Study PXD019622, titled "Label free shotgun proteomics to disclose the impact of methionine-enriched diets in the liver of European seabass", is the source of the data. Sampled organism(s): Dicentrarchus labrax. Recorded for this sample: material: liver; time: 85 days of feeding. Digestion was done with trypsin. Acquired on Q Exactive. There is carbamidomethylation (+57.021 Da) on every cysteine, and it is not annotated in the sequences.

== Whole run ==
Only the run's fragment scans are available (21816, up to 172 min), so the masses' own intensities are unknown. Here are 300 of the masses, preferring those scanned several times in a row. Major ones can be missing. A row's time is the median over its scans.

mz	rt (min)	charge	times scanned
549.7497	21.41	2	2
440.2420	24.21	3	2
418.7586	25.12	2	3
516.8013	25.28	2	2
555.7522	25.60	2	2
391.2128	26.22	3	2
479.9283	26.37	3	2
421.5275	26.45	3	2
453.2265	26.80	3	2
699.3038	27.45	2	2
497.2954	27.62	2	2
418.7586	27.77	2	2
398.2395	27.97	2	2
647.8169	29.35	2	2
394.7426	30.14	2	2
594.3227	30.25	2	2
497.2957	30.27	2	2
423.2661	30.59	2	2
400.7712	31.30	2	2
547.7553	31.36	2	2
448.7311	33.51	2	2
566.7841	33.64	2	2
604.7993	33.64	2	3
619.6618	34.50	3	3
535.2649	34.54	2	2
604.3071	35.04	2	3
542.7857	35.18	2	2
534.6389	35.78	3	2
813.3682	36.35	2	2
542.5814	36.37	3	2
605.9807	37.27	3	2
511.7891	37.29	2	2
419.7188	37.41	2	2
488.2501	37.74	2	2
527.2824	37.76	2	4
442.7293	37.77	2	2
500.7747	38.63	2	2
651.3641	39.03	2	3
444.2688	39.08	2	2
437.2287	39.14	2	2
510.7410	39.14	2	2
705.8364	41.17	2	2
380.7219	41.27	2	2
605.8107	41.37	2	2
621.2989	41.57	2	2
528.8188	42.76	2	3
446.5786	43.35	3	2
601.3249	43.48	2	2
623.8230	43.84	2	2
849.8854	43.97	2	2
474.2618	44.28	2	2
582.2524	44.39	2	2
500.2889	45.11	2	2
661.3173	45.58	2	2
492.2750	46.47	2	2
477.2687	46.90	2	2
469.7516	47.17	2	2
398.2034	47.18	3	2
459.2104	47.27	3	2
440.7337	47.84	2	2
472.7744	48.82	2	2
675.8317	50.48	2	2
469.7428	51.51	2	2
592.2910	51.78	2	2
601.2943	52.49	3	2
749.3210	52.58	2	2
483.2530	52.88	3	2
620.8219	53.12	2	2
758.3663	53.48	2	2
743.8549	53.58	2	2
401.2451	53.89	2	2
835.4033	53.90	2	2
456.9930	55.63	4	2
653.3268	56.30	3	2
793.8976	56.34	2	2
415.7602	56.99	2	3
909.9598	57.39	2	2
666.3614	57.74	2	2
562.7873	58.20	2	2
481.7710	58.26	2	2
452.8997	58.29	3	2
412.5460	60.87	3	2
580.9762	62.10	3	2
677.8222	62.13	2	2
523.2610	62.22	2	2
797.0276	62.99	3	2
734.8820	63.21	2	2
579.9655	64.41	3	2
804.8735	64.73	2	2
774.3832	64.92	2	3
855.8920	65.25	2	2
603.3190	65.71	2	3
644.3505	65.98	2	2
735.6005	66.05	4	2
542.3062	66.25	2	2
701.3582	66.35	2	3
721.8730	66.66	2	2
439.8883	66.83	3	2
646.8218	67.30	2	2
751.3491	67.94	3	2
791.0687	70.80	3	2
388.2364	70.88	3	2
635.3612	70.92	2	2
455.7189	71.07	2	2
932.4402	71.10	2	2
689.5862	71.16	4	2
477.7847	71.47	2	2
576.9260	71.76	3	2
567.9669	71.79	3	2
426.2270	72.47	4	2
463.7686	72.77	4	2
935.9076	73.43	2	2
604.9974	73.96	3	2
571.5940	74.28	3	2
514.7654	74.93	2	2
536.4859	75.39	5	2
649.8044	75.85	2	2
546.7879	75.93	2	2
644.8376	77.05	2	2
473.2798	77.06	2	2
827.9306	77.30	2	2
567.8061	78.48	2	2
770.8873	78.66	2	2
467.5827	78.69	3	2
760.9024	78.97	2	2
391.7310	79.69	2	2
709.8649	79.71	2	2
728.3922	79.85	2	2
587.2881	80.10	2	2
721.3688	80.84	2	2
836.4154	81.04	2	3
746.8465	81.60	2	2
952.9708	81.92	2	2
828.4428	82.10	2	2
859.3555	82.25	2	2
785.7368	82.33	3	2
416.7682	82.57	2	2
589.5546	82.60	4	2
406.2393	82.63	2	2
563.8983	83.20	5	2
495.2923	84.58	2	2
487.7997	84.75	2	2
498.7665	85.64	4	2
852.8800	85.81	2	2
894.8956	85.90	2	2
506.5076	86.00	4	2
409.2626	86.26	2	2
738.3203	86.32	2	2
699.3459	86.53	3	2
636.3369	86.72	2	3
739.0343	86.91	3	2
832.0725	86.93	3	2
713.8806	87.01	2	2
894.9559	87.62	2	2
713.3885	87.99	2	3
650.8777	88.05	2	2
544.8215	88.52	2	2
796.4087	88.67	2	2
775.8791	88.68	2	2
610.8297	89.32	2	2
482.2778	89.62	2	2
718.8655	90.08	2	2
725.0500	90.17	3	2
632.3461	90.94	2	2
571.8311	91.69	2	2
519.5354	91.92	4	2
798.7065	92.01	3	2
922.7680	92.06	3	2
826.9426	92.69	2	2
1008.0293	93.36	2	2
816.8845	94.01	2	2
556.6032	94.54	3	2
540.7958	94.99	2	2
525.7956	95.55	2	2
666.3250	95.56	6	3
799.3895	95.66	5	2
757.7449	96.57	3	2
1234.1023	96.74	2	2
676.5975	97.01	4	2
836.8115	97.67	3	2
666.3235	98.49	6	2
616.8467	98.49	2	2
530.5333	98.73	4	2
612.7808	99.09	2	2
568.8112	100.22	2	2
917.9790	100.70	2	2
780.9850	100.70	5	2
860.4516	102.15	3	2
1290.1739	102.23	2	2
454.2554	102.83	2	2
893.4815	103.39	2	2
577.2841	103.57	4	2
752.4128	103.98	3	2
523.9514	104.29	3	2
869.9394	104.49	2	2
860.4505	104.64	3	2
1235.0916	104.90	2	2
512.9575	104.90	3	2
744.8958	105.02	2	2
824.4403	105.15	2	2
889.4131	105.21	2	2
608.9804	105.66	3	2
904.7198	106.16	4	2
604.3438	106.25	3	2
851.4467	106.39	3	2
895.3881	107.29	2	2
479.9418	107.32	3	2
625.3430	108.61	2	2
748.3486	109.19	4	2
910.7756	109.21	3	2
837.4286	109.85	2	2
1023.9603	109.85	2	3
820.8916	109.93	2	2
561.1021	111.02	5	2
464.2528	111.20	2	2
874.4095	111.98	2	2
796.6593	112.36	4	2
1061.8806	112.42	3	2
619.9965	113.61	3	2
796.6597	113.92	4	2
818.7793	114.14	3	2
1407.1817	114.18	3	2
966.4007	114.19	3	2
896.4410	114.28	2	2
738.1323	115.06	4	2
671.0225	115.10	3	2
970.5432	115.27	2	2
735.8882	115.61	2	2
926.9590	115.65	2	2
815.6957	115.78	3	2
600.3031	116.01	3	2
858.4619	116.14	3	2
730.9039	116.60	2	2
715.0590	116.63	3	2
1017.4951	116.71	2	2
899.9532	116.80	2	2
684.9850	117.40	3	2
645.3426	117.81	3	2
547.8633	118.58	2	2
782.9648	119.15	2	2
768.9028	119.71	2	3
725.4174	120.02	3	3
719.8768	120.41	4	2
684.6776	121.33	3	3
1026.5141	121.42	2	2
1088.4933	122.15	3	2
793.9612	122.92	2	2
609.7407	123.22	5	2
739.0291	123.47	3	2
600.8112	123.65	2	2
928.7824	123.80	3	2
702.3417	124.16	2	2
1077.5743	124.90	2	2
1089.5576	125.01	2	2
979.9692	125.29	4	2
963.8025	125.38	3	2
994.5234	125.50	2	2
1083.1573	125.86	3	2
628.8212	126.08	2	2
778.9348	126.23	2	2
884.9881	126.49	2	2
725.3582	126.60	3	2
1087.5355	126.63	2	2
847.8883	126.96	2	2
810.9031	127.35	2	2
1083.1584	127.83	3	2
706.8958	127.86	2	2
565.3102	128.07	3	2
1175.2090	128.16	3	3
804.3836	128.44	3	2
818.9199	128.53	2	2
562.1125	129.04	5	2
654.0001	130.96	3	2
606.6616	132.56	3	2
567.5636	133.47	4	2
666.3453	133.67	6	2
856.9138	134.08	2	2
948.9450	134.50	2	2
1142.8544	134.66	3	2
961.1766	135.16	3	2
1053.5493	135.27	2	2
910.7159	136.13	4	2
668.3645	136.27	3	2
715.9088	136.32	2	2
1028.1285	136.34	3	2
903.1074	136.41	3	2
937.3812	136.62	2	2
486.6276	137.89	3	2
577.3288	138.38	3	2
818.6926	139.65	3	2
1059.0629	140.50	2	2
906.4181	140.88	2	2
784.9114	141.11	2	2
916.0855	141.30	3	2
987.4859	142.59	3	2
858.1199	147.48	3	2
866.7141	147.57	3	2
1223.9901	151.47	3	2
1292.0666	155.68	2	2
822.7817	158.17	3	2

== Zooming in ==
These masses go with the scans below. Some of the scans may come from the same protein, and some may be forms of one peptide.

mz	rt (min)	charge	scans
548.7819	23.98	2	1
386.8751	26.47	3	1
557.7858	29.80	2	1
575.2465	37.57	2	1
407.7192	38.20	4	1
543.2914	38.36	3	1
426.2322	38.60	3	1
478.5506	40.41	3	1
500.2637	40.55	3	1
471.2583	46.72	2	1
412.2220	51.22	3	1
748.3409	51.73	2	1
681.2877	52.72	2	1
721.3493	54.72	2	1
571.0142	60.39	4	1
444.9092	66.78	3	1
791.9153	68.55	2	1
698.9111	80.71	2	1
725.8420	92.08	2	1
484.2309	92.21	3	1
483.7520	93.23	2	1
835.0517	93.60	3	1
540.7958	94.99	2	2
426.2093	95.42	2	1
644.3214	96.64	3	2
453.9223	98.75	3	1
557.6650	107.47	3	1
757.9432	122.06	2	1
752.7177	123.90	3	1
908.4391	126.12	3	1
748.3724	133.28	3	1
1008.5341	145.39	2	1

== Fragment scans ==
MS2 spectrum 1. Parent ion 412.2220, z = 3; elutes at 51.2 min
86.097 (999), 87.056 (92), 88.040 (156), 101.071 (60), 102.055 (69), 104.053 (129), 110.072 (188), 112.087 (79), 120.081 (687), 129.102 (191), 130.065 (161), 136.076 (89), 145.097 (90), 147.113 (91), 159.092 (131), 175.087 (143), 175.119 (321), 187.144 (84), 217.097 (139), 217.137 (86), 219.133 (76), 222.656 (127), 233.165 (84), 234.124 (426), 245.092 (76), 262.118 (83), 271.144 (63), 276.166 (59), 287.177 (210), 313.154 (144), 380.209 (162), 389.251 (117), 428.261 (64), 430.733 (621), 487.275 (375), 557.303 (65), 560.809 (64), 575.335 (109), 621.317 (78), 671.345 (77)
Peaks accounted for:
* 175.119 = y1+ +R
* 222.656 = y3++ +LR
* 287.177 = y4++ +E
* 380.209 = y6++ +AD
* 430.733 = y7++ +T
* 487.275 = y8++ +I
* 560.809 = y9++ +F
* 262.118 = b2+ +NF
* 671.345 = y5-NH3+
* 245.092 = b2-NH3+
* 87.056 = a1+
* 234.124 = a2+
* 86.097 = immonium L/I
* 88.040 = immonium D
* 102.055 = immonium E
* 112.087 = immonium R-NH3
* 120.081 = immonium F
Candidates:
1. NFITADELRR: 99%

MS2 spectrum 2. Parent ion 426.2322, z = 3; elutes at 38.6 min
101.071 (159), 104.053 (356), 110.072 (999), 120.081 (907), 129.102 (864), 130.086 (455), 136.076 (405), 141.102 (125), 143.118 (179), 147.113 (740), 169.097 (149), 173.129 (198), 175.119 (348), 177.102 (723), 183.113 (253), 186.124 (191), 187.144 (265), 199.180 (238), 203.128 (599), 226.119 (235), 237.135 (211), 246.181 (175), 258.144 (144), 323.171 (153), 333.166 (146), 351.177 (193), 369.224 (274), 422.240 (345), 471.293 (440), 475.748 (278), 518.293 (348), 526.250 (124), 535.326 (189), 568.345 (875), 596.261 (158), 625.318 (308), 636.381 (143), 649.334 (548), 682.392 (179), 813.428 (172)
Peaks accounted for:
* 147.113 = y1+ +K
* 246.181 = y2+ +V
* 471.293 = y4+ +PQ
* 568.345 = y5+ +P
* 682.392 = y6+ +N
* 813.428 = y7+ +M
* 475.748 = y8++ +H
* 129.102 = y1-H2O+
* 130.086 = y1-NH3+
* 323.171 = PPQ internal
* 351.177 = NVH internal
* 422.240 = PPQV internal
* 101.071 = immonium Q
* 104.053 = immonium M
* 110.072 = immonium H
Candidates:
1. LNVHMNPPQVK: 99%

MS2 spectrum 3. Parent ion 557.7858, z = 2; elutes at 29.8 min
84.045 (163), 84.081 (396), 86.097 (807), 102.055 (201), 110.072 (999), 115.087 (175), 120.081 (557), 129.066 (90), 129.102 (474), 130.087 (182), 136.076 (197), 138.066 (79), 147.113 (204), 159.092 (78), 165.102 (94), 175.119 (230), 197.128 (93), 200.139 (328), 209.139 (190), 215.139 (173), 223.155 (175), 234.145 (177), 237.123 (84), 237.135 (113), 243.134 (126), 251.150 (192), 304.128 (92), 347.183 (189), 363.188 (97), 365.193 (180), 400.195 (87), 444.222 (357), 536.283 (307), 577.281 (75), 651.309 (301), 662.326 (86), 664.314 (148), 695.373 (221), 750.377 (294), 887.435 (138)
Peaks accounted for:
* 175.119 = y1+ +R
* 536.283 = y4+ +TPY
* 651.309 = y5+ +D
* 750.377 = y6+ +V
* 887.435 = y7+ +H
* 444.222 = y7++
* 365.193 = b3+ +NIH
* 347.183 = b3-H2O+
* 662.326 = b6-H2O+
* 200.139 = a2+
* 209.139 = HV-CO internal
* 223.155 = IH-CO internal
* 237.135 = HV internal
* 251.150 = IH internal
* 86.097 = immonium L/I
* 110.072 = immonium H
* 136.076 = immonium Y
Candidates:
1. NIHVDTPYR: 99%

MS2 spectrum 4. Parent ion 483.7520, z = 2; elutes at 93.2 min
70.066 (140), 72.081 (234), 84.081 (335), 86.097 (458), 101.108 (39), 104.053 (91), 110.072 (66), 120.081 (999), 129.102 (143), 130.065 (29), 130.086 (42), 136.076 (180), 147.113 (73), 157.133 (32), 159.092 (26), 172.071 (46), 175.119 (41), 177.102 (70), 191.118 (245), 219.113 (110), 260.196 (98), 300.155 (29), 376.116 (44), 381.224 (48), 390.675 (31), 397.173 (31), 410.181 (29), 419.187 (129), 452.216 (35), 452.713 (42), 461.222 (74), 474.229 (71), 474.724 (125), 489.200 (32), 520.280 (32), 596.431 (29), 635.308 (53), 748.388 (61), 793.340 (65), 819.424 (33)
Peaks accounted for:
* 147.113 = y1+ +K
* 260.196 = y2+ +L
* 520.280 = y4+ +ME
* 635.308 = y5+ +D
* 748.388 = y6+ +L
* 819.424 = y7+ +A
* 219.113 = b2+ +FA
* 129.102 = y1-H2O+
* 130.086 = y1-NH3+
* 191.118 = a2+
* 300.155 = ALD internal
* 376.116 = DME internal
* 489.200 = LDME internal
* 84.081 = immonium K-NH3
* 86.097 = immonium L/I
* 101.108 = immonium K
* 104.053 = immonium M
* 120.081 = immonium F
Candidates:
1. FALDMELK: 99%

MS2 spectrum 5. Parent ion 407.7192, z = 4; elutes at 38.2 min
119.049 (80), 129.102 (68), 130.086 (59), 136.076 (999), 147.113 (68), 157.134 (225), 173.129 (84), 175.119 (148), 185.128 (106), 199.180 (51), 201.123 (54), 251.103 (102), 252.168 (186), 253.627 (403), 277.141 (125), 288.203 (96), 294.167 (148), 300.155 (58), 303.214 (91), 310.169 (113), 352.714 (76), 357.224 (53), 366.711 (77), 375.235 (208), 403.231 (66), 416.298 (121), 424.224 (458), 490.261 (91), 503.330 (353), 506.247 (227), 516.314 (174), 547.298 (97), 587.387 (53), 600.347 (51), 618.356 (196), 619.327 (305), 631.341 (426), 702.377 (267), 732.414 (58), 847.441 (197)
Peaks accounted for:
* 147.113 = y1+ +K
* 303.214 = y2+ +R
* 416.298 = y3+ +L
* 503.330 = y4+ +S
* 252.168 = y4++
* 618.356 = y5+ +D
* 294.167 = b2+ +HR
* 506.247 = b4+ +PD
* 253.627 = b4++
* 619.327 = b5+ +L
* 310.169 = b5++
* 732.414 = b6+ +I
* 366.711 = b6++
* 847.441 = b7+ +D
* 424.224 = b7++
* 129.102 = y1-H2O+
* 130.086 = y1-NH3+
* 600.347 = y5-H2O+
* 277.141 = b2-NH3+
* 173.129 = SL-CO internal
* 201.123 = SL internal
* 357.224 = SLR internal
* 136.076 = immonium Y
Candidates:
1. HRPDLIDYDSLRK: 99%

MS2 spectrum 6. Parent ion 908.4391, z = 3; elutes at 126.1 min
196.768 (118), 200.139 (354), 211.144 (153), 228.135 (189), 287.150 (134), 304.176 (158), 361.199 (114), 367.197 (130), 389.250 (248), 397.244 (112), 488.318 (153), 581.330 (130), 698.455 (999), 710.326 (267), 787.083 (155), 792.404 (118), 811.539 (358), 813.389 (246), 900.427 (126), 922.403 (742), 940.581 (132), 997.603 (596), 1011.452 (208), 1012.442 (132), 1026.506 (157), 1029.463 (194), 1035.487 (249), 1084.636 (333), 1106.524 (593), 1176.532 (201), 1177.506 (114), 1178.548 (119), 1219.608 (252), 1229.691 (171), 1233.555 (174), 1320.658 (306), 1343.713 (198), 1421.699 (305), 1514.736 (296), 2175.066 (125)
Peaks accounted for:
* 389.250 = y3+ +TIR
* 488.318 = y4+ +V
* 698.455 = y6+ +PL
* 811.539 = y7+ +L
* 940.581 = y8+ +E
* 997.603 = y9+ +G
* 1084.636 = y10+ +S
* 1343.713 = y13+ +DGS
* 228.135 = b2+ +NI
* 813.389 = b7+
* 900.427 = b8+ +S
* 1029.463 = b9+ +E
* 1176.532 = b10+ +F
* 1233.555 = b11+ +G
* 1011.452 = b9-H2O+
* 1012.442 = b9-NH3+
* 200.139 = a2+
* 211.144 = LP internal
Candidates:
1. NIFSHDVSEFGM(+15.99)DGSSGELPLVTIR: 99%

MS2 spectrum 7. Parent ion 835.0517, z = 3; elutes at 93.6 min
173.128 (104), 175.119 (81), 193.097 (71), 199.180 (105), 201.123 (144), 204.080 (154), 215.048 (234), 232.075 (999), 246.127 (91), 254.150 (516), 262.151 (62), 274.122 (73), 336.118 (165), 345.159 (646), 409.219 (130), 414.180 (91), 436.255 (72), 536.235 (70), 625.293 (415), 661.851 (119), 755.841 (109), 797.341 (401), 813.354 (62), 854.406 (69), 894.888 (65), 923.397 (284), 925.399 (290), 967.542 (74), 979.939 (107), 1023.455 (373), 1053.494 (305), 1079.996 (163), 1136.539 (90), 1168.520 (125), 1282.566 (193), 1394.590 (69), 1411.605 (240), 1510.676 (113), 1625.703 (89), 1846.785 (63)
Peaks accounted for:
* 175.119 = y1+ +R
* 262.151 = y2+ +S
* 409.219 = y3+ +F
* 625.293 = y5+ +SE
* 797.341 = y7+ +GD
* 925.399 = y8+ +Q
* 1053.494 = y9+ +K
* 1168.520 = y10+ +D
* 1282.566 = y11+ +N
* 1411.605 = y12+ +E
* 1510.676 = y13+ +V
* 755.841 = y13++
* 1625.703 = y14+ +D
* 813.354 = y14++
* 894.888 = y15++ +Y
* 923.397 = y16++ +G
* 979.939 = y17++ +L
* 1023.455 = y18++ +S
* 1079.996 = y19++ +I
* 1136.539 = y20++ +L
* 232.075 = b2+ +AC
* 345.159 = b3+ +L
* 1394.590 = y12-NH3+
* 204.080 = a2+
* 173.128 = IS-CO internal
* 201.123 = IS internal
* 246.127 = CL-CO internal
* 274.122 = CL internal
* 336.118 = GYD internal
Candidates:
1. ACLISLGYDVENDKQGDSEFSR: 99%

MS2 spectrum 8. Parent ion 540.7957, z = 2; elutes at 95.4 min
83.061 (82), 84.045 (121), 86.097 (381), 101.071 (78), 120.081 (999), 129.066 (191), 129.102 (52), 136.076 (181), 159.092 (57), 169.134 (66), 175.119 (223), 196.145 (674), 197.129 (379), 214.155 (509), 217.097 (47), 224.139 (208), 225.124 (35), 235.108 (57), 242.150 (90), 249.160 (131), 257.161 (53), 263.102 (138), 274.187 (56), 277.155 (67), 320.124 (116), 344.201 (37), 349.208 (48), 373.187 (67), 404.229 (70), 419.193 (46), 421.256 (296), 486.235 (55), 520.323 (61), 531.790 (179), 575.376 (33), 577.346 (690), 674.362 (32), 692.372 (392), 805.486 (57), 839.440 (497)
Peaks accounted for:
* 175.119 = y1+ +R
* 274.187 = y2+ +V
* 421.256 = y3+ +F
* 520.323 = y4+ +V
* 577.346 = y5+ +G
* 692.372 = y6+ +N(+0.98)
* 839.440 = y7+ +F
* 242.150 = b2+ +QI
* 257.161 = y2-NH3+
* 404.229 = y3-NH3+
* 224.139 = b2-H2O+
* 225.124 = b2-NH3+
* 486.235 = b4-H2O+
* 101.071 = a1+
* 214.155 = a2+
* 531.790 = precursor-H2O++
* 235.108 = FN(+0.98)-CO internal
* 263.102 = FN(+0.98) internal
* 320.124 = FN(+0.98)G internal
* 419.193 = FN(+0.98)GV internal
* 84.045 = immonium Q-NH3
* 86.097 = immonium L/I
* 120.081 = immonium F
Candidates:
1. QIFN(+0.98)GVFVR: 99%

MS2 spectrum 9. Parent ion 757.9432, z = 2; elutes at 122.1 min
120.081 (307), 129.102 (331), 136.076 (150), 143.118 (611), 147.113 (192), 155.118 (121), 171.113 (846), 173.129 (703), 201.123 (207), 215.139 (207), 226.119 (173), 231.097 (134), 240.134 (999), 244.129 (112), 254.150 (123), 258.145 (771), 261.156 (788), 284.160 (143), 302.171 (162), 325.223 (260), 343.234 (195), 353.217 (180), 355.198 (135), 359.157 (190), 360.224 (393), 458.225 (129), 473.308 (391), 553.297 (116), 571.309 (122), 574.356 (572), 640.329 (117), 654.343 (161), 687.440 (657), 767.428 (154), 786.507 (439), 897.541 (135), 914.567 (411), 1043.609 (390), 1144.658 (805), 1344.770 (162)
Peaks accounted for:
* 147.113 = y1+ +K
* 261.156 = y2+ +N
* 360.224 = y3+ +V
* 473.308 = y4+ +L
* 574.356 = y5+ +T
* 687.440 = y6+ +L
* 786.507 = y7+ +V
* 914.567 = y8+ +Q
* 1043.609 = y9+ +E
* 1144.658 = y10+ +T
* 1344.770 = y12+ +SI
* 171.113 = b2+ +VA
* 258.145 = b3+ +S
* 129.102 = y1-H2O+
* 244.129 = y2-NH3+
* 897.541 = y8-NH3+
* 240.134 = b3-H2O+
* 353.217 = b4-H2O+
* 143.118 = a2+
* 173.129 = SI-CO internal
* 201.123 = SI internal
* 215.139 = IT internal
* 231.097 = TE internal
* 284.160 = SIT-H2O internal
* 302.171 = SIT internal
* 359.157 = TEQ internal
* 458.225 = TEQV internal
Candidates:
1. VASITEQVLTLVNK: 99%

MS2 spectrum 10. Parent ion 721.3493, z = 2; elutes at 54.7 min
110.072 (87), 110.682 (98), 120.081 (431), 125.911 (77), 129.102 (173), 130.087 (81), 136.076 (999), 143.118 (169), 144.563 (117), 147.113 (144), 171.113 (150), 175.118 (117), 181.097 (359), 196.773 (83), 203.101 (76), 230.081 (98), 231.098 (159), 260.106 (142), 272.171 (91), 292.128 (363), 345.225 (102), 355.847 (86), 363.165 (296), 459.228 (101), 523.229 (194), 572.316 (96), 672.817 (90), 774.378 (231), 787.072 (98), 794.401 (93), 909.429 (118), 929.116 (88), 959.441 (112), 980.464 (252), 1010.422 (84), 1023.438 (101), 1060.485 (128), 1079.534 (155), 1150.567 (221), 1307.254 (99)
Peaks accounted for:
* 147.113 = y1+ +K
* 794.401 = y6+
* 909.429 = y7+ +D
* 980.464 = y8+ +A
* 1079.534 = y9+ +V
* 1150.567 = y10+ +A
* 292.128 = b2+ +YQ
* 363.165 = b3+ +A
* 129.102 = y1-H2O+
* 130.087 = y1-NH3+
* 143.118 = AV-CO internal
* 171.113 = AV internal
* 136.076 = immonium Y
Candidates:
1. YQAVADEYNQLK: 99%

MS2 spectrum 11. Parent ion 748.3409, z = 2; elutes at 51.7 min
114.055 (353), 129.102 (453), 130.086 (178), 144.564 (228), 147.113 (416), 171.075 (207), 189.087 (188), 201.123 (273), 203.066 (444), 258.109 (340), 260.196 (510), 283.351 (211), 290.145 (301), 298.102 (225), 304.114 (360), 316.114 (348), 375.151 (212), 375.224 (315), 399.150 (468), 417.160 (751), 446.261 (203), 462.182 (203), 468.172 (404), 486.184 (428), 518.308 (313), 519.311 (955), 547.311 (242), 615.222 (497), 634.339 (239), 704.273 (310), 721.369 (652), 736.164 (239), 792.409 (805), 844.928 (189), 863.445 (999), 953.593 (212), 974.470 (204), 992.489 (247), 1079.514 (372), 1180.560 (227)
Peaks accounted for:
* 147.113 = y1+ +K
* 260.196 = y2+ +L
* 375.224 = y3+ +D
* 446.261 = y4+ +A
* 547.311 = y5+ +T
* 634.339 = y6+ +S
* 721.369 = y7+ +S
* 792.409 = y8+ +A
* 863.445 = y9+ +A
* 992.489 = y10+ +E
* 1079.514 = y11+ +S
* 1180.560 = y12+ +T
* 114.055 = b1+ +(+42.01)-A
* 316.114 = b3+ +SD
* 417.160 = b4+ +T
* 704.273 = b7+ +SEA
* 129.102 = y1-H2O+
* 130.086 = y1-NH3+
* 974.470 = y10-H2O+
* 298.102 = b3-H2O+
* 399.150 = b4-H2O+
* 486.184 = b5-H2O+
* 615.222 = b6-H2O+
* 171.075 = TS-H2O internal
* 189.087 = TS internal
* 203.066 = SD internal
* 304.114 = SDT internal
* 375.151 = STAD internal
Candidates:
1. (+42.01)-ASDTSEAASSTADLK: 99%

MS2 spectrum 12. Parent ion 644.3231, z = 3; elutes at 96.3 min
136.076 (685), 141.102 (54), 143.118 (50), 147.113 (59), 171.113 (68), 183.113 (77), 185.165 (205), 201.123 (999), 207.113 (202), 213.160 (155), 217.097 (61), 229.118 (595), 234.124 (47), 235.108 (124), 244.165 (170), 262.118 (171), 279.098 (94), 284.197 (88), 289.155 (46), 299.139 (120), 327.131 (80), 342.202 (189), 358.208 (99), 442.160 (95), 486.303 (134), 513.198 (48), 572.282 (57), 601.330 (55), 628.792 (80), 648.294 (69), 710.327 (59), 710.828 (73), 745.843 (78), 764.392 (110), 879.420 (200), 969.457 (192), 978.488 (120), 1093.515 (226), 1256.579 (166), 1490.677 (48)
Peaks accounted for:
* 147.113 = y1+ +K
* 244.165 = y2+ +P
* 358.208 = y3+ +N
* 486.303 = y4+ +K
* 601.330 = y5+ +D
* 764.392 = y6+ +Y
* 879.420 = y7+ +D
* 978.488 = y8+ +V
* 1093.515 = y9+ +D
* 1256.579 = y10+ +Y
* 628.792 = y10++
* 710.327 = y11++ +Y
* 1490.677 = y12+ +A
* 745.843 = y12++
* 229.118 = b2+ +DL
* 342.202 = b3+ +L
* 201.123 = a2+
* 143.118 = VA-CO internal
* 171.113 = VA internal
* 185.165 = LV-CO internal
* 207.113 = AY-CO internal
* 213.160 = LV internal
* 235.108 = AY internal
* 279.098 = YD internal
* 284.197 = LVA internal
* 299.139 = YY-CO internal
* 327.131 = YY internal
* 442.160 = YYD internal
* 513.198 = AYYD internal
* 136.076 = immonium Y
* 710.828 = y11++ isotope
Candidates:
1. DLLVAYYDVDYDKNPK: 90%

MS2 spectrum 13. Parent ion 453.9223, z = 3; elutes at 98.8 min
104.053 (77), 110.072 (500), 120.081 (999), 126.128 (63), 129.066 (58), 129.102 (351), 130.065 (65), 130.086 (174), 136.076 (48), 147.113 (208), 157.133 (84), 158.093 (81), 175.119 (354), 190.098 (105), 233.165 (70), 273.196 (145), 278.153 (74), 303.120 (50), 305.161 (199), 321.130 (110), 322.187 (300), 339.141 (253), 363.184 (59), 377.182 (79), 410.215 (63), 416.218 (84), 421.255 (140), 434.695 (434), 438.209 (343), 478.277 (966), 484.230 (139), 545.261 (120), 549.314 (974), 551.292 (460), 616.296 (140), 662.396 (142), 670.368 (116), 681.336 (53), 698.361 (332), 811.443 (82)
Peaks accounted for:
* 175.119 = y1+ +R
* 322.187 = y2+ +F
* 421.255 = y3+ +V
* 478.277 = y4+ +G
* 549.314 = y5+ +A
* 662.396 = y6+ +L
* 339.141 = b3+ +NSH
* 438.209 = b4+ +V
* 551.292 = b5+ +L
* 698.361 = b6+ +F
* 811.443 = b7+ +L
* 158.093 = y1-NH3+
* 305.161 = y2-NH3+
* 321.130 = b3-H2O+
* 681.336 = b6-NH3+
* 410.215 = a4+
* 670.368 = a6+
* 129.066 = AG internal
* 110.072 = immonium H
* 120.081 = immonium F
Candidates:
1. NSHVLFLAGVFR: 99%

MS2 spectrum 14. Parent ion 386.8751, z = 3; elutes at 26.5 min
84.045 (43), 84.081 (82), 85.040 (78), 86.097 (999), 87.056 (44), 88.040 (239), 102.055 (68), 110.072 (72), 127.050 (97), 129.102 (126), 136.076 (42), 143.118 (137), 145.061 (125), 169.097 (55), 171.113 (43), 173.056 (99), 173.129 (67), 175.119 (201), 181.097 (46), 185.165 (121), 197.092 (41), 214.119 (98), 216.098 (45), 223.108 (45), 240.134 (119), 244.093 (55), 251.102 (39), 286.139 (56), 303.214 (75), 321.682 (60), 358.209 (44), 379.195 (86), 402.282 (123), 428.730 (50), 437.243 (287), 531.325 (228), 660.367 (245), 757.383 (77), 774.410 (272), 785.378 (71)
Peaks accounted for:
* 175.119 = y1+ +R
* 303.214 = y2+ +K
* 402.282 = y3+ +V
* 531.325 = y4+ +E
* 660.367 = y5+ +E
* 774.410 = y6+ +N
* 437.243 = y7++ +V
* 173.056 = b2+ +DG
* 286.139 = b3+ +L
* 321.682 = y5-H2O++
* 757.383 = y6-NH3+
* 379.195 = y6-NH3++
* 428.730 = y7-NH3++
* 88.040 = a1+
* 145.061 = a2+
* 143.118 = GL-CO internal
* 171.113 = GL internal
* 214.119 = VN internal
* 216.098 = NE-CO internal
* 244.093 = NE internal
* 84.045 = immonium E-H2O
* 84.081 = immonium K-NH3
* 86.097 = immonium L/I
* 87.056 = immonium N
* 102.055 = immonium E
Candidates:
1. DGLVNEEVKR: 99%

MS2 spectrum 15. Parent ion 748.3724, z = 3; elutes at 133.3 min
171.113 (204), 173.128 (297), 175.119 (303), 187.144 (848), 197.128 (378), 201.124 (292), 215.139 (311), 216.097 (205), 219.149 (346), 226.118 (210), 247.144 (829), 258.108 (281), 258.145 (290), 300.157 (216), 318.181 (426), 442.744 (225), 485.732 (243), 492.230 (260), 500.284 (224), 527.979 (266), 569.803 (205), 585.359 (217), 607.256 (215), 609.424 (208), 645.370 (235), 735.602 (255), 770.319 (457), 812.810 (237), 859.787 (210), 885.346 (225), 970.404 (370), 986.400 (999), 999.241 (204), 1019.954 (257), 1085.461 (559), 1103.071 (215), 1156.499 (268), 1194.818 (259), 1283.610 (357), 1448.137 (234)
Peaks accounted for:
* 492.230 = y4+
* 607.256 = y5+ +D
* 770.319 = y6+ +Y
* 885.346 = y7+ +D
* 986.400 = y8+ +T
* 1085.461 = y9+ +V
* 1156.499 = y10+ +A
* 247.144 = b2+ +VF
* 318.181 = b3+ +A
* 258.145 = y2-H2O+
* 500.284 = b5-H2O+
* 219.149 = a2+
Candidates:
1. VFALSLITNQAVTDYDSEEK: 90%

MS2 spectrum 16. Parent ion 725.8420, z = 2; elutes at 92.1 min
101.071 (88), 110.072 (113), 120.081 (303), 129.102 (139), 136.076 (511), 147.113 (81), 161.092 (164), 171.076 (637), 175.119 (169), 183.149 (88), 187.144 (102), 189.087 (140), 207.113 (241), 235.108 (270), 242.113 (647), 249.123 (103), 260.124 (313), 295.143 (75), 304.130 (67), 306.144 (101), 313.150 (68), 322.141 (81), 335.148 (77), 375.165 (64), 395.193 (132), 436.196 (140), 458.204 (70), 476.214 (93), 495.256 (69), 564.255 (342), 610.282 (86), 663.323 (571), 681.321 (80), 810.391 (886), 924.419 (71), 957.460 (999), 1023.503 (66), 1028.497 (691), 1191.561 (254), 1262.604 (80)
Peaks accounted for:
* 175.119 = y1+ +R
* 335.148 = y2+ +C
* 436.196 = y3+ +T
* 564.255 = y4+ +Q
* 663.323 = y5+ +V
* 810.391 = y6+ +F
* 957.460 = y7+ +F
* 1028.497 = y8+ +A
* 1191.561 = y9+ +Y
* 1262.604 = y10+ +A
* 189.087 = b2+ +TS
* 260.124 = b3+ +A
* 171.076 = b2-H2O+
* 242.113 = b3-H2O+
* 476.214 = b5-H2O+
* 161.092 = a2+
* 207.113 = AY-CO internal
* 235.108 = AY internal
* 295.143 = FF internal
* 304.130 = SAY-H2O internal
* 306.144 = AYA internal
* 322.141 = SAY internal
* 101.071 = immonium Q
* 120.081 = immonium F
* 136.076 = immonium Y
Candidates:
1. TSAYAFFVQTCR: 99%

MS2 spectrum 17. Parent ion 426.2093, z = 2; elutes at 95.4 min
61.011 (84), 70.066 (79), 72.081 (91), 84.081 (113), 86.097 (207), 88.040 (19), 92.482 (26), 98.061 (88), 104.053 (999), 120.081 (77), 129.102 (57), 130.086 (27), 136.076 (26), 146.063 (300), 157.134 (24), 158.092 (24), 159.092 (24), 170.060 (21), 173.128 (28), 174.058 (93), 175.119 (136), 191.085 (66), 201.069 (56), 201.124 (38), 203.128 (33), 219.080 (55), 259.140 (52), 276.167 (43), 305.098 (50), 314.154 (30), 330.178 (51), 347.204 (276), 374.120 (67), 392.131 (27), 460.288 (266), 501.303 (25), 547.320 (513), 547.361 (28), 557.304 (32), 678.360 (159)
Peaks accounted for:
* 175.119 = y1+ +R
* 276.167 = y2+ +T
* 347.204 = y3+ +A
* 460.288 = y4+ +L
* 547.320 = y5+ +S
* 678.360 = y6+ +M
* 174.058 = b1+ +(+42.01)-M
* 305.098 = b2+ +M
* 392.131 = b3+ +S
* 158.092 = y1-NH3+
* 259.140 = y2-NH3+
* 330.178 = y3-NH3+
* 374.120 = b3-H2O+
* 146.063 = a1+
* 173.128 = SL-CO internal
* 191.085 = MS-CO internal
* 201.069 = MS-H2O internal
* 201.124 = SL internal
* 219.080 = MS internal
* 86.097 = immonium L/I
* 104.053 = immonium M
Candidates:
1. (+42.01)-MMSLATR: 99%

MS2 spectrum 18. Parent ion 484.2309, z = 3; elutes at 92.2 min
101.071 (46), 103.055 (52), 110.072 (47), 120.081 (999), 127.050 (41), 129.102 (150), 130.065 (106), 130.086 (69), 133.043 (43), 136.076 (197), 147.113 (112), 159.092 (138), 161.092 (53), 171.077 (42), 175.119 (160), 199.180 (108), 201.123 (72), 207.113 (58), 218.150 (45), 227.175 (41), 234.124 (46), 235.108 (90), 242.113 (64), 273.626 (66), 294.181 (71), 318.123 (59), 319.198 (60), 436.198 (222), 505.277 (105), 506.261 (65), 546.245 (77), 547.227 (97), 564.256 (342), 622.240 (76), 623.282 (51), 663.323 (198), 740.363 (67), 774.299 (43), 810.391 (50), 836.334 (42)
Same neutral mass as scan 16, in a different charge state and at about the same time. The peaks in common include that scan's y1+, y3+, y4+, y5+ and y6+.
Peaks accounted for:
* 175.119 = y1+ +R
* 436.198 = y3+ +TC
* 564.256 = y4+ +Q
* 663.323 = y5+ +V
* 810.391 = y6+ +F
* 318.123 = y2-NH3+
* 546.245 = y4-H2O+
* 547.227 = y4-NH3+
* 273.626 = y4-H2O++
* 171.077 = b2-H2O+
* 242.113 = b3-H2O+
* 623.282 = b6-H2O+
* 161.092 = a2+
* 207.113 = AY-CO internal
* 235.108 = AY internal
* 101.071 = immonium Q
* 120.081 = immonium F
* 133.043 = immonium C(cam)
* 136.076 = immonium Y
Candidates:
1. TSAYAFFVQTCR: 90%

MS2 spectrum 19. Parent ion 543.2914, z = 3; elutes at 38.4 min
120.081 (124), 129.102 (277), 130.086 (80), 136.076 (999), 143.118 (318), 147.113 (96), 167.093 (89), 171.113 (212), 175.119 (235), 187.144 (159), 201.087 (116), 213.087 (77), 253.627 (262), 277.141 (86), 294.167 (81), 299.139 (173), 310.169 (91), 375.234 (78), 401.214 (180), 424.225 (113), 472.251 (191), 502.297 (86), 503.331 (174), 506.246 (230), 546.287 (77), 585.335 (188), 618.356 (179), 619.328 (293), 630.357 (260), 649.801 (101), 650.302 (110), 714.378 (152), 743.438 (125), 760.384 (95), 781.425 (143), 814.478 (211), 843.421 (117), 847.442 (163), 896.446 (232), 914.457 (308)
Same neutral mass as scan 5, in a different charge state and at about the same time. The peaks in common include that scan's b4++, b5+, b5++, b7+, b7++, y1+, y4+ and y5+.
Peaks accounted for:
* 147.113 = y1+ +K
* 503.331 = y4+ +SLR
* 618.356 = y5+ +D
* 781.425 = y6+ +Y
* 896.446 = y7+ +D
* 294.167 = b2+ +HR
* 506.246 = b4+ +PD
* 253.627 = b4++
* 619.328 = b5+ +L
* 310.169 = b5++
* 847.442 = b7+ +ID
* 424.225 = b7++
* 129.102 = y1-H2O+
* 130.086 = y1-NH3+
* 277.141 = b2-NH3+
* 213.087 = PD internal
* 472.251 = DSLR internal
* 136.076 = immonium Y
Candidates:
1. HRPDLIDYDSLRK: 99%
Likely also present: NGTAIQVEVR/2 at m/z 543.80, with y1+ 175.119, y4+ 502.297, y5+ 630.357, y6+ 743.438, y7+ 814.478

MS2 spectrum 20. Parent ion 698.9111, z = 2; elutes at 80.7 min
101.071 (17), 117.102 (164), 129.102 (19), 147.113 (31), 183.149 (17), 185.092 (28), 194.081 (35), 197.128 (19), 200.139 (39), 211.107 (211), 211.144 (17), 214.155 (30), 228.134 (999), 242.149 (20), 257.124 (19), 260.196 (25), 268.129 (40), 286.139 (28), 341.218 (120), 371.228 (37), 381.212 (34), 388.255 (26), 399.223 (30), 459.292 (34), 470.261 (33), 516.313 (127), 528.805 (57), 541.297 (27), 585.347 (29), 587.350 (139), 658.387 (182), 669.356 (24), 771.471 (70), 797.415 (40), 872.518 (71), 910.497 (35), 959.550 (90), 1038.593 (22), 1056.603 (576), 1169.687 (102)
Peaks accounted for:
* 147.113 = y1+ +K
* 260.196 = y2+ +L
* 388.255 = y3+ +Q
* 459.292 = y4+ +A
* 516.313 = y5+ +G
* 587.350 = y6+ +A
* 658.387 = y7+ +A
* 771.471 = y8+ +L
* 872.518 = y9+ +T
* 959.550 = y10+ +S
* 1056.603 = y11+ +P
* 528.805 = y11++
* 1169.687 = y12+ +L
* 585.347 = y12++
* 228.134 = b2+ +VQ
* 341.218 = b3+ +L
* 129.102 = y1-H2O+
* 371.228 = y3-NH3+
* 1038.593 = y11-H2O+
* 211.107 = b2-NH3+
* 200.139 = a2+
* 183.149 = LP-CO internal
* 185.092 = PS internal
* 211.144 = LP internal
* 214.155 = QL-CO internal
* 242.149 = QL internal
* 257.124 = GAQ internal
* 268.129 = PST-H2O internal
* 286.139 = PST internal
* 399.223 = LPST internal
* 470.261 = PSTLA internal
* 541.297 = PSTLAA internal
* 101.071 = immonium Q
Candidates:
1. VQLPSTLAAGAQLK: 99%

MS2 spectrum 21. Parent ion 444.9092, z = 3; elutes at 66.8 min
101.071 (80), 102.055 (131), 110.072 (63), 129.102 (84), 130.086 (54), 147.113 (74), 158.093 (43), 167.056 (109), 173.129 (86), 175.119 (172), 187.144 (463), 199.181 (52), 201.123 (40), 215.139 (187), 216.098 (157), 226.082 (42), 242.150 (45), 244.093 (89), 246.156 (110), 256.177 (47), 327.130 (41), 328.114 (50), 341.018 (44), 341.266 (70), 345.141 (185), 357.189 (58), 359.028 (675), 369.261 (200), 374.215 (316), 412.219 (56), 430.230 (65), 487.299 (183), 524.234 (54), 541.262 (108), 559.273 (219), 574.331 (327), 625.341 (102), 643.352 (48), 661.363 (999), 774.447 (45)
Peaks accounted for:
* 175.119 = y1+ +R
* 246.156 = y2+ +A
* 374.215 = y3+ +Q
* 487.299 = y4+ +L
* 574.331 = y5+ +S
* 661.363 = y6+ +S
* 774.447 = y7+ +I
* 215.139 = b2+ +TL
* 430.230 = b4+ +TN
* 559.273 = b5+ +E
* 158.093 = y1-NH3+
* 357.189 = y3-NH3+
* 643.352 = y6-H2O+
* 412.219 = b4-H2O+
* 541.262 = b5-H2O+
* 187.144 = a2+
* 173.129 = IS-CO internal
* 201.123 = IS internal
* 216.098 = TN internal
* 226.082 = NE-H2O internal
* 242.150 = LQ internal
* 244.093 = NE internal
* 327.130 = TNE-H2O internal
* 345.141 = TNE internal
* 101.071 = immonium Q
* 102.055 = immonium E
Candidates:
1. TLTNEISSLQAR: 99%

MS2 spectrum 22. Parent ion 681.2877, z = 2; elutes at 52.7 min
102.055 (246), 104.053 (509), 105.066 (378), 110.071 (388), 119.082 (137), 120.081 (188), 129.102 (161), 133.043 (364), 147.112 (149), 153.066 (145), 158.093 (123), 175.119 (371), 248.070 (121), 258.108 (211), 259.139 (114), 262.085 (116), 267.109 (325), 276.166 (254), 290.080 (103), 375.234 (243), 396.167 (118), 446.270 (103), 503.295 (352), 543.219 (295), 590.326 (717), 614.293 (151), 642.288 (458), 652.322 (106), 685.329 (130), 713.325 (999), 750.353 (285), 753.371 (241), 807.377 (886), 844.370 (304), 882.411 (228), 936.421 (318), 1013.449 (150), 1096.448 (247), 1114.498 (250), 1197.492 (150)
Peaks accounted for:
* 175.119 = y1+ +R
* 652.322 = y5+
* 753.371 = y6+ +T
* 882.411 = y7+ +E
* 1013.449 = y8+ +M
* 1114.498 = y9+ +T
* 248.070 = b2+ +SC
* 158.093 = y1-NH3+
* 102.055 = immonium E
* 104.053 = immonium M
* 120.081 = immonium F
* 133.043 = immonium C(cam)
Candidates:
1. SCTMETCAFVR: 99%
Likely also present: HEFEVAMTCEGCSGAVTR/3 at m/z 680.96, with b2+ 267.109, y2+ 276.166, y3+ 375.234, y4+ 446.270, y5+ 503.295, b4+ 543.219, y6+ 590.326, b5+ 642.288, b6+ 713.325, y7+ 750.353, y8+ 807.377, b7+ 844.370, y9+ 936.421, y10+ 1096.448, y11+ 1197.492

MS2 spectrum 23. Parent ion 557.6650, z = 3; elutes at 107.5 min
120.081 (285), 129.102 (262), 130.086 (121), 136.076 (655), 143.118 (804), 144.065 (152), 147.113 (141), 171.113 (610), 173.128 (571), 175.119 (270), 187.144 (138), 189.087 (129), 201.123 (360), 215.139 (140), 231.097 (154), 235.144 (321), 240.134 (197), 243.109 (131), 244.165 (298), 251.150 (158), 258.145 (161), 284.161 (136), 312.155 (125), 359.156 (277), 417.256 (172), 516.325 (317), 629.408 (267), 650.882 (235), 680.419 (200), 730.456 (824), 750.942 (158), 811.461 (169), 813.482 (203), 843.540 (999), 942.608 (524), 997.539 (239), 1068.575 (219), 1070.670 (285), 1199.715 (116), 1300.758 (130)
Relative to scan 9, this peptide measures about 156.10 Da heavier. Recurring here: that scan's b2+ and b3+. Shifted by that mass: scan 9's y2+ to 417.256 (y3+ here), y3+ to 516.325 (y4+ here), y4+ to 629.408 (y5+ here), y5+ to 730.456 (y6+ here), y6+ to 843.540 (y7+ here).
Peaks accounted for:
* 175.119 = y1+ +R
* 417.256 = y3+ +NK
* 516.325 = y4+ +V
* 629.408 = y5+ +L
* 730.456 = y6+ +T
* 843.540 = y7+ +L
* 942.608 = y8+ +V
* 1070.670 = y9+ +Q
* 1199.715 = y10+ +E
* 1300.758 = y11+ +T
* 650.882 = y11++
* 750.942 = y13++ +SI
* 171.113 = b2+ +VA
* 258.145 = b3+ +S
* 240.134 = b3-H2O+
* 143.118 = a2+
* 173.128 = SI-CO internal
* 187.144 = IT-CO internal
* 201.123 = SI internal
* 215.139 = IT internal
* 231.097 = TE internal
* 359.156 = TEQ internal
Candidates:
1. VASITEQVLTLVNKR: 99%
Likely also present: VYAGNVAWMHLLAAR/3 at m/z 557.96, with y6+ 680.419, y7+ 811.461, y8+ 997.539, y9+ 1068.575

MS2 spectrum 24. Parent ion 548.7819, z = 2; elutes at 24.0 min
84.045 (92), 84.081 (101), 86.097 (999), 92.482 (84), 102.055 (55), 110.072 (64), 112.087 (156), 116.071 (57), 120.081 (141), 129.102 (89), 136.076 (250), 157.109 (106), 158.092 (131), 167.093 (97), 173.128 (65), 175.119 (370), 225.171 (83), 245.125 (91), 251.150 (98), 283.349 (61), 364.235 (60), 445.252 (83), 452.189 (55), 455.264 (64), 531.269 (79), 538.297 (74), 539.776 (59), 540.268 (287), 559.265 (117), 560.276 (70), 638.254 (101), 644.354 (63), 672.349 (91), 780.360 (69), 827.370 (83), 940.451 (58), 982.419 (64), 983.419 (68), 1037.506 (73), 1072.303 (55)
Peaks accounted for:
* 175.119 = y1+ +R
* 538.297 = y4+ +IYS
* 827.370 = y6+ +CE
* 940.451 = y7+ +I
* 559.265 = b4+
* 672.349 = b5+ +I
* 157.109 = y1-H2O+
* 158.092 = y1-NH3+
* 245.125 = y2-NH3+
* 531.269 = a4+
* 644.354 = a5+
* 539.776 = precursor-H2O++
* 540.268 = precursor-NH3++
* 84.045 = immonium E-H2O
* 86.097 = immonium L/I
* 102.055 = immonium E
* 112.087 = immonium R-NH3
* 136.076 = immonium Y
Candidates:
1. RICEIYSR: 99%

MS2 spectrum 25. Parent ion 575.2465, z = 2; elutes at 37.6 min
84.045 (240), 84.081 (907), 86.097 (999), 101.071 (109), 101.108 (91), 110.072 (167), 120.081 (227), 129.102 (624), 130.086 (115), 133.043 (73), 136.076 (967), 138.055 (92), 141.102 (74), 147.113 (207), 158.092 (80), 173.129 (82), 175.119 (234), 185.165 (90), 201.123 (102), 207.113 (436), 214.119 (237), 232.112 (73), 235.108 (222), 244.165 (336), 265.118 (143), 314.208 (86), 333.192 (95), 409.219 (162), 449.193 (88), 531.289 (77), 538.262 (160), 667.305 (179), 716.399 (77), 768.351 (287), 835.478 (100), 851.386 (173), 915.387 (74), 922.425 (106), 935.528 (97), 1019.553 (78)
Peaks accounted for:
* 175.119 = y1+ +R
* 409.219 = y3+ +FS
* 538.262 = y4+ +E
* 667.305 = y5+ +E
* 768.351 = y6+ +T
* 915.387 = y7+ +M(+15.99)
* 235.108 = b2+ +YA
* 158.092 = y1-NH3+
* 851.386 = y7-CH4SO+
* 449.193 = y7-H2O++
* 922.425 = y8-CH4SO+
* 207.113 = a2+
* 84.045 = immonium E-H2O
* 120.081 = immonium F
* 136.076 = immonium Y
Candidates:
1. YAM(+15.99)TEEFSR: 99%

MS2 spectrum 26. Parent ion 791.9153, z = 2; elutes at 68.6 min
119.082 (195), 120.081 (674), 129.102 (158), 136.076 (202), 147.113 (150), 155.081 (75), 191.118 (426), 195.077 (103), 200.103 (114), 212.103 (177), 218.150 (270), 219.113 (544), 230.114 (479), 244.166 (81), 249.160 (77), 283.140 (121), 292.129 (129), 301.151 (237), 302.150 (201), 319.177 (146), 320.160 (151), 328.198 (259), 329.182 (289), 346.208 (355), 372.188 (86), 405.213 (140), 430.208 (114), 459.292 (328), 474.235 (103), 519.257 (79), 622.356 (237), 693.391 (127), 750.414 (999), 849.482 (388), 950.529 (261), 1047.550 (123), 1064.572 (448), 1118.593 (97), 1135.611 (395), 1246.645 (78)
Peaks accounted for:
* 147.113 = y1+ +K
* 218.150 = y2+ +A
* 346.208 = y3+ +Q
* 459.292 = y4+ +I
* 622.356 = y5+ +Y
* 693.391 = y6+ +A
* 750.414 = y7+ +G
* 849.482 = y8+ +V
* 950.529 = y9+ +T
* 1064.572 = y10+ +N
* 1135.611 = y11+ +A
* 219.113 = b2+ +FA
* 320.160 = b3+ +T
* 519.257 = b5+ +QA
* 129.102 = y1-H2O+
* 328.198 = y3-H2O+
* 329.182 = y3-NH3+
* 1047.550 = y10-NH3+
* 1118.593 = y11-NH3+
* 1246.645 = y12-NH3+
* 302.150 = b3-H2O+
* 430.208 = b4-H2O+
* 191.118 = a2+
* 200.103 = QA internal
* 212.103 = TQ-H2O internal
* 230.114 = TQ internal
* 283.140 = ATQ-H2O internal
* 292.129 = GAY internal
* 301.151 = ATQ internal
* 372.188 = ATQA internal
* 405.213 = YIQ internal
* 120.081 = immonium F
* 136.076 = immonium Y
Candidates:
1. FATQANTVGAYIQAK: 99%

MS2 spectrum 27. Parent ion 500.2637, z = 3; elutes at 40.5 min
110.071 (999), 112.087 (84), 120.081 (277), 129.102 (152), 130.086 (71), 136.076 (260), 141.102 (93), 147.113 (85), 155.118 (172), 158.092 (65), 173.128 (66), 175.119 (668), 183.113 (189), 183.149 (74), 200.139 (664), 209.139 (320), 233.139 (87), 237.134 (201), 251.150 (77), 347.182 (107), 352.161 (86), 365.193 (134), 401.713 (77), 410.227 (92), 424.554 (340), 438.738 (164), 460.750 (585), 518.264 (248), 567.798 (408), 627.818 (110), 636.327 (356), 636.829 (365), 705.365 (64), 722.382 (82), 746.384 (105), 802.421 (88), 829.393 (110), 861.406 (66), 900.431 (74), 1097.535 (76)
Relative to scan 3, the neutral mass is about 384.21 Da heavier. The peaks in common include scan 3's b3+ and y1+. Moved by the same mass, divided by the ion's charge: scan 3's y7++ to 636.327 (y10++ here).
Peaks accounted for:
* 175.119 = y1+ +R
* 410.227 = y6++
* 460.750 = y7++ +T
* 518.264 = y8++ +D
* 567.798 = y9++ +V
* 636.327 = y10++ +H
* 424.554 = y10+++
* 365.193 = b3+ +NIH
* 158.092 = y1-NH3+
* 705.365 = y5-NH3+
* 802.421 = y6-NH3+
* 401.713 = y6-NH3++
* 627.818 = y10-NH3++
* 347.182 = b3-H2O+
* 200.139 = a2+
* 209.139 = HV-CO internal
* 237.134 = HV internal
* 251.150 = IH internal
* 352.161 = HVD internal
* 110.071 = immonium H
* 112.087 = immonium R-NH3
* 136.076 = immonium Y
* 636.829 = y10++ isotope
Candidates:
1. NIHVDTPYRIDR: 99%

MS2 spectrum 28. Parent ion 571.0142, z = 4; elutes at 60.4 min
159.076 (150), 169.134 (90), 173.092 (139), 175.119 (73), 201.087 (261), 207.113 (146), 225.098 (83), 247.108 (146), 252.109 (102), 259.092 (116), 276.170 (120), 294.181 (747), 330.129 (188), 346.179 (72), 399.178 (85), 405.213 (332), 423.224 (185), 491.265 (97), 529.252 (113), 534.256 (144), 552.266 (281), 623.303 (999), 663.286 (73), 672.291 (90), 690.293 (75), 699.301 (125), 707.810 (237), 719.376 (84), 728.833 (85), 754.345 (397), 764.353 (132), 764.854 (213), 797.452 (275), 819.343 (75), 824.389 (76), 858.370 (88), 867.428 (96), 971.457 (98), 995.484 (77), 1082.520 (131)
Peaks accounted for:
* 294.181 = y2+ +FK
* 423.224 = y3+ +E
* 552.266 = y4+ +E
* 623.303 = y5+ +A
* 754.345 = y6+ +M
* 867.428 = y7+ +L
* 995.484 = y9+ +GA
* 1082.520 = y10+ +S
* 159.076 = b2+ +AS
* 819.343 = b7+
* 672.291 = b12++
* 707.810 = b13++ +A
* 764.353 = b14++ +L
* 663.286 = b18+++
* 276.170 = y2-H2O+
* 405.213 = y3-H2O+
* 534.256 = y4-H2O+
* 699.301 = b13-NH3++
* 173.092 = AE-CO internal
* 201.087 = AE internal
* 225.098 = HS internal
* 252.109 = NH internal
* 259.092 = EE internal
* 330.129 = AEE internal
* 399.178 = FNH internal
* 764.854 = b14++ isotope
Candidates:
1. ASFNHFDKDHSGALMAEEFK: 99%

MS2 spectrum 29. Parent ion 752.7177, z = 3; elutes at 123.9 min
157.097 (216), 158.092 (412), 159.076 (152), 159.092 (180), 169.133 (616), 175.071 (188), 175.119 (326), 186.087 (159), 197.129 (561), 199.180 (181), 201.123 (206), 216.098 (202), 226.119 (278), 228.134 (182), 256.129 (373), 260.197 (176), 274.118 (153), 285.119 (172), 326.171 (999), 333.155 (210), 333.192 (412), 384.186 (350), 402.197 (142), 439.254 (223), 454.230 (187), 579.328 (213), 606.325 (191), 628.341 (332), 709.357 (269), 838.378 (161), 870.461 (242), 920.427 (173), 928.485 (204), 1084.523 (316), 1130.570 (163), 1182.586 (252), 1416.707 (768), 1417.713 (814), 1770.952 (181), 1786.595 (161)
Peaks accounted for:
* 333.192 = y2+ +WK
* 579.328 = y4+ +FV
* 1182.586 = y9+
* 1416.707 = y11+ +PH
* 175.071 = b2+ +SS
* 402.197 = b5+ +VGA
* 256.129 = b3-H2O+
* 384.186 = b5-H2O+
* 709.357 = b8-H2O+
* 226.119 = GAP internal
* 228.134 = VGA internal
* 326.171 = PVE internal
* 439.254 = PVEI internal
* 159.092 = immonium W
* 1417.713 = y11+ isotope
Candidates:
1. SSVGAPVEIPHNFQVDFVWK: 90%

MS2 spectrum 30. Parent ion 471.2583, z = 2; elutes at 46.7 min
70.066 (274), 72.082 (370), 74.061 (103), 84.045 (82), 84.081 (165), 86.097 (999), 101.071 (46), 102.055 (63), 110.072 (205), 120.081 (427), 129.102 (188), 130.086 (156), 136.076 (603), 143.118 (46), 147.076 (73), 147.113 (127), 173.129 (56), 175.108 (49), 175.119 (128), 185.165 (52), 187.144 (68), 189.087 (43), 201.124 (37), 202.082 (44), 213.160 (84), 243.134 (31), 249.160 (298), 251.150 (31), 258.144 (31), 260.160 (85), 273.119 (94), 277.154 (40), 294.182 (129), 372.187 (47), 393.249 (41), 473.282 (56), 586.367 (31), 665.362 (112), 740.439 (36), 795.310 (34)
Peaks accounted for:
* 147.113 = y1+ +K
* 294.182 = y2+ +F
* 393.249 = y3+ +V
* 665.362 = y6+ +NSA
* 277.154 = b2+ +LY
* 129.102 = y1-H2O+
* 130.086 = y1-NH3+
* 249.160 = a2+
* 202.082 = NS internal
* 258.144 = SAV internal
* 273.119 = NSA internal
* 372.187 = NSAV internal
* 72.082 = immonium V
* 84.081 = immonium K-NH3
* 86.097 = immonium L/I
* 120.081 = immonium F
* 136.076 = immonium Y
Candidates:
1. LYNSAVFK: 99%

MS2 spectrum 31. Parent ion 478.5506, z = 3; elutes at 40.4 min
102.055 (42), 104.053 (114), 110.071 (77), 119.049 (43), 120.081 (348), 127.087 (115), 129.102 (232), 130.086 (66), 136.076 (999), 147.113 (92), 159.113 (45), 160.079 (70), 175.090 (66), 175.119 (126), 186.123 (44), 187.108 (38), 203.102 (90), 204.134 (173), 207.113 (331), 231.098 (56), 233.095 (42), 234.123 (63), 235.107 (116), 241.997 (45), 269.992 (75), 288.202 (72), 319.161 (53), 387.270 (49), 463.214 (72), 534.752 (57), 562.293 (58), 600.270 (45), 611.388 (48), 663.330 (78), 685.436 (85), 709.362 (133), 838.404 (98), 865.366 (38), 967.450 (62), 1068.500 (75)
Peaks accounted for:
* 147.113 = y1+ +K
* 204.134 = y2+ +G
* 319.161 = y3+ +D
* 562.293 = y5+ +SR
* 709.362 = y6+ +F
* 838.404 = y7+ +E
* 967.450 = y8+ +E
* 1068.500 = y9+ +T
* 534.752 = y9++
* 600.270 = y10++ +M
* 235.107 = b2+ +YA
* 129.102 = y1-H2O+
* 130.086 = y1-NH3+
* 186.123 = y2-H2O+
* 187.108 = y2-NH3+
* 207.113 = a2+
* 203.102 = TE-CO internal
* 231.098 = TE internal
* 233.095 = MT internal
* 102.055 = immonium E
* 104.053 = immonium M
* 120.081 = immonium F
* 136.076 = immonium Y
Candidates:
1. YAMTEEFSRDGK: 99%

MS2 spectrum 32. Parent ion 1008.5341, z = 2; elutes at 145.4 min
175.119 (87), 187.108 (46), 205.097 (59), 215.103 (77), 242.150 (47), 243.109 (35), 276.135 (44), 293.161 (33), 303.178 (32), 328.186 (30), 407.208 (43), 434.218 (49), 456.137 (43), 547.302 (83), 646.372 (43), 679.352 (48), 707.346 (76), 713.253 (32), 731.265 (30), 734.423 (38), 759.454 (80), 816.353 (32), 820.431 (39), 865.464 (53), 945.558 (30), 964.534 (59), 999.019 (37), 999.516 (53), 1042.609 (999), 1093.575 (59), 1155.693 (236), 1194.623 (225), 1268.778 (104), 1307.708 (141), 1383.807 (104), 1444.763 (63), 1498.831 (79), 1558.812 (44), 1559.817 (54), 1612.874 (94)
Peaks accounted for:
* 175.119 = y1+ +R
* 303.178 = y2+ +Q
* 434.218 = y3+ +M
* 547.302 = y4+ +L
* 646.372 = y5+ +V
* 759.454 = y6+ +L
* 945.558 = y8+ +SV
* 1042.609 = y9+ +P
* 1155.693 = y10+ +L
* 1268.778 = y11+ +L
* 1383.807 = y12+ +D
* 1498.831 = y13+ +D
* 1612.874 = y14+ +N
* 205.097 = b2+ +FG
* 276.135 = b3+ +A
* 731.265 = b7-NH3+
* 187.108 = SV internal
* 243.109 = QN internal
Candidates:
1. FGAQNDDLLPSVLVLMQR: 99%

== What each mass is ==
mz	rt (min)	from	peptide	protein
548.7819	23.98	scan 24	RICEIYSR	mao
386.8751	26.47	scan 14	DGLVNEEVKR	rpn1
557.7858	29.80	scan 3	NIHVDTPYR	rpn1
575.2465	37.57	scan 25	YAM(+15.99)TEEFSR	pdia3
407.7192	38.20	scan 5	HRPDLIDYDSLRK	actn4
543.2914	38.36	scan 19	HRPDLIDYDSLRK	actn4
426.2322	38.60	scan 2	LNVHMNPPQVK	Signal transducer and activator of transcription (A0A8P4G957)
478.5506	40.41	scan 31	YAMTEEFSRDGK	pdia3
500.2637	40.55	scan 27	NIHVDTPYRIDR	rpn1
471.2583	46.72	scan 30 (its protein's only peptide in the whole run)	LYNSAVFK	Uncharacterized protein (A0A8C4DQW5) (rests on one peptide)
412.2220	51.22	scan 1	NFITADELRR	actn4
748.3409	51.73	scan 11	(+42.01)-ASDTSEAASSTADLK	atg7
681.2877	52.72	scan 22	SCTMETCAFVR	cpt1ab
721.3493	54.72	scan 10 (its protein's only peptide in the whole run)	YQAVADEYNQLK	si:ch73-61d6.3 (rests on one peptide)
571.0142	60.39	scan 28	ASFNHFDKDHSGALMAEEFK	actn4
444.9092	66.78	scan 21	TLTNEISSLQAR	rpn1
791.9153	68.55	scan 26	FATQANTVGAYIQAK	actn4
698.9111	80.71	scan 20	VQLPSTLAAGAQLK	rpn1
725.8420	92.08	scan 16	TSAYAFFVQTCR	hmgb2b
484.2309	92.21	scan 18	TSAYAFFVQTCR	hmgb2b
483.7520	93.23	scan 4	FALDMELK	UDP-glucuronosyltransferase (A0A8C4EUV5)
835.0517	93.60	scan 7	ACLISLGYDVENDKQGDSEFSR	actn4
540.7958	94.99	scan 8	QIFN(+0.98)GVFVR	RL7
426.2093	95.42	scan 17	(+42.01)-MMSLATR	uqcrfs1
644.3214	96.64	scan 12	DLLVAYYDVDYDKNPK	pdia3
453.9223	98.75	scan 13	NSHVLFLAGVFR	copg2
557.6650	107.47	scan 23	VASITEQVLTLVNKR	rpn1
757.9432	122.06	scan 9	VASITEQVLTLVNK	rpn1
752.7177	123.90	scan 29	SSVGAPVEIPHNFQVDFVWK	ATP-dependent helicase RENT1 (A0A8C4NTP6)
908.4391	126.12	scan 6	NIFSHDVSEFGM(+15.99)DGSSGELPLVTIR	pdia3
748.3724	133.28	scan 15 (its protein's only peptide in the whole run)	VFALSLITNQAVTDYDSEEK	Purine nucleoside phosphorylase (A0A8C4HG48) (rests on one peptide)
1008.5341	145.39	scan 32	FGAQNDDLLPSVLVLMQR	copg2

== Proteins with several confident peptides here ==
- Scans 1, 5, 7, 19, 26 and 28: 5 peptides of Actinin alpha 4 (actn4, A0A8C4H9R5). These scans cover residues 193-205, 642-656, 760-801 and 848-857 of its 899 residues.
- Scans 3, 9, 14, 20, 21, 23 and 27: 7 peptides of Dolichyl-diphosphooligosaccharide--protein glycosyltransferase subunit 1 (rpn1, A0A8C4HS16). These scans cover residues 29-38, 112-125, 377-388, 472-486 and 522-533 of its 604 residues.
- Scans 6, 12, 25 and 31: 4 peptides of Protein disulfide-isomerase (pdia3, A0A8C4DMZ4). These scans cover residues 256-271, 302-326 and 333-344 of its 508 residues.
- Scans 13 and 32: 2 peptides of Coatomer subunit gamma (copg2, A0A8C4I4I6). These scans cover residues 548-565 and 873-884 of its 923 residues.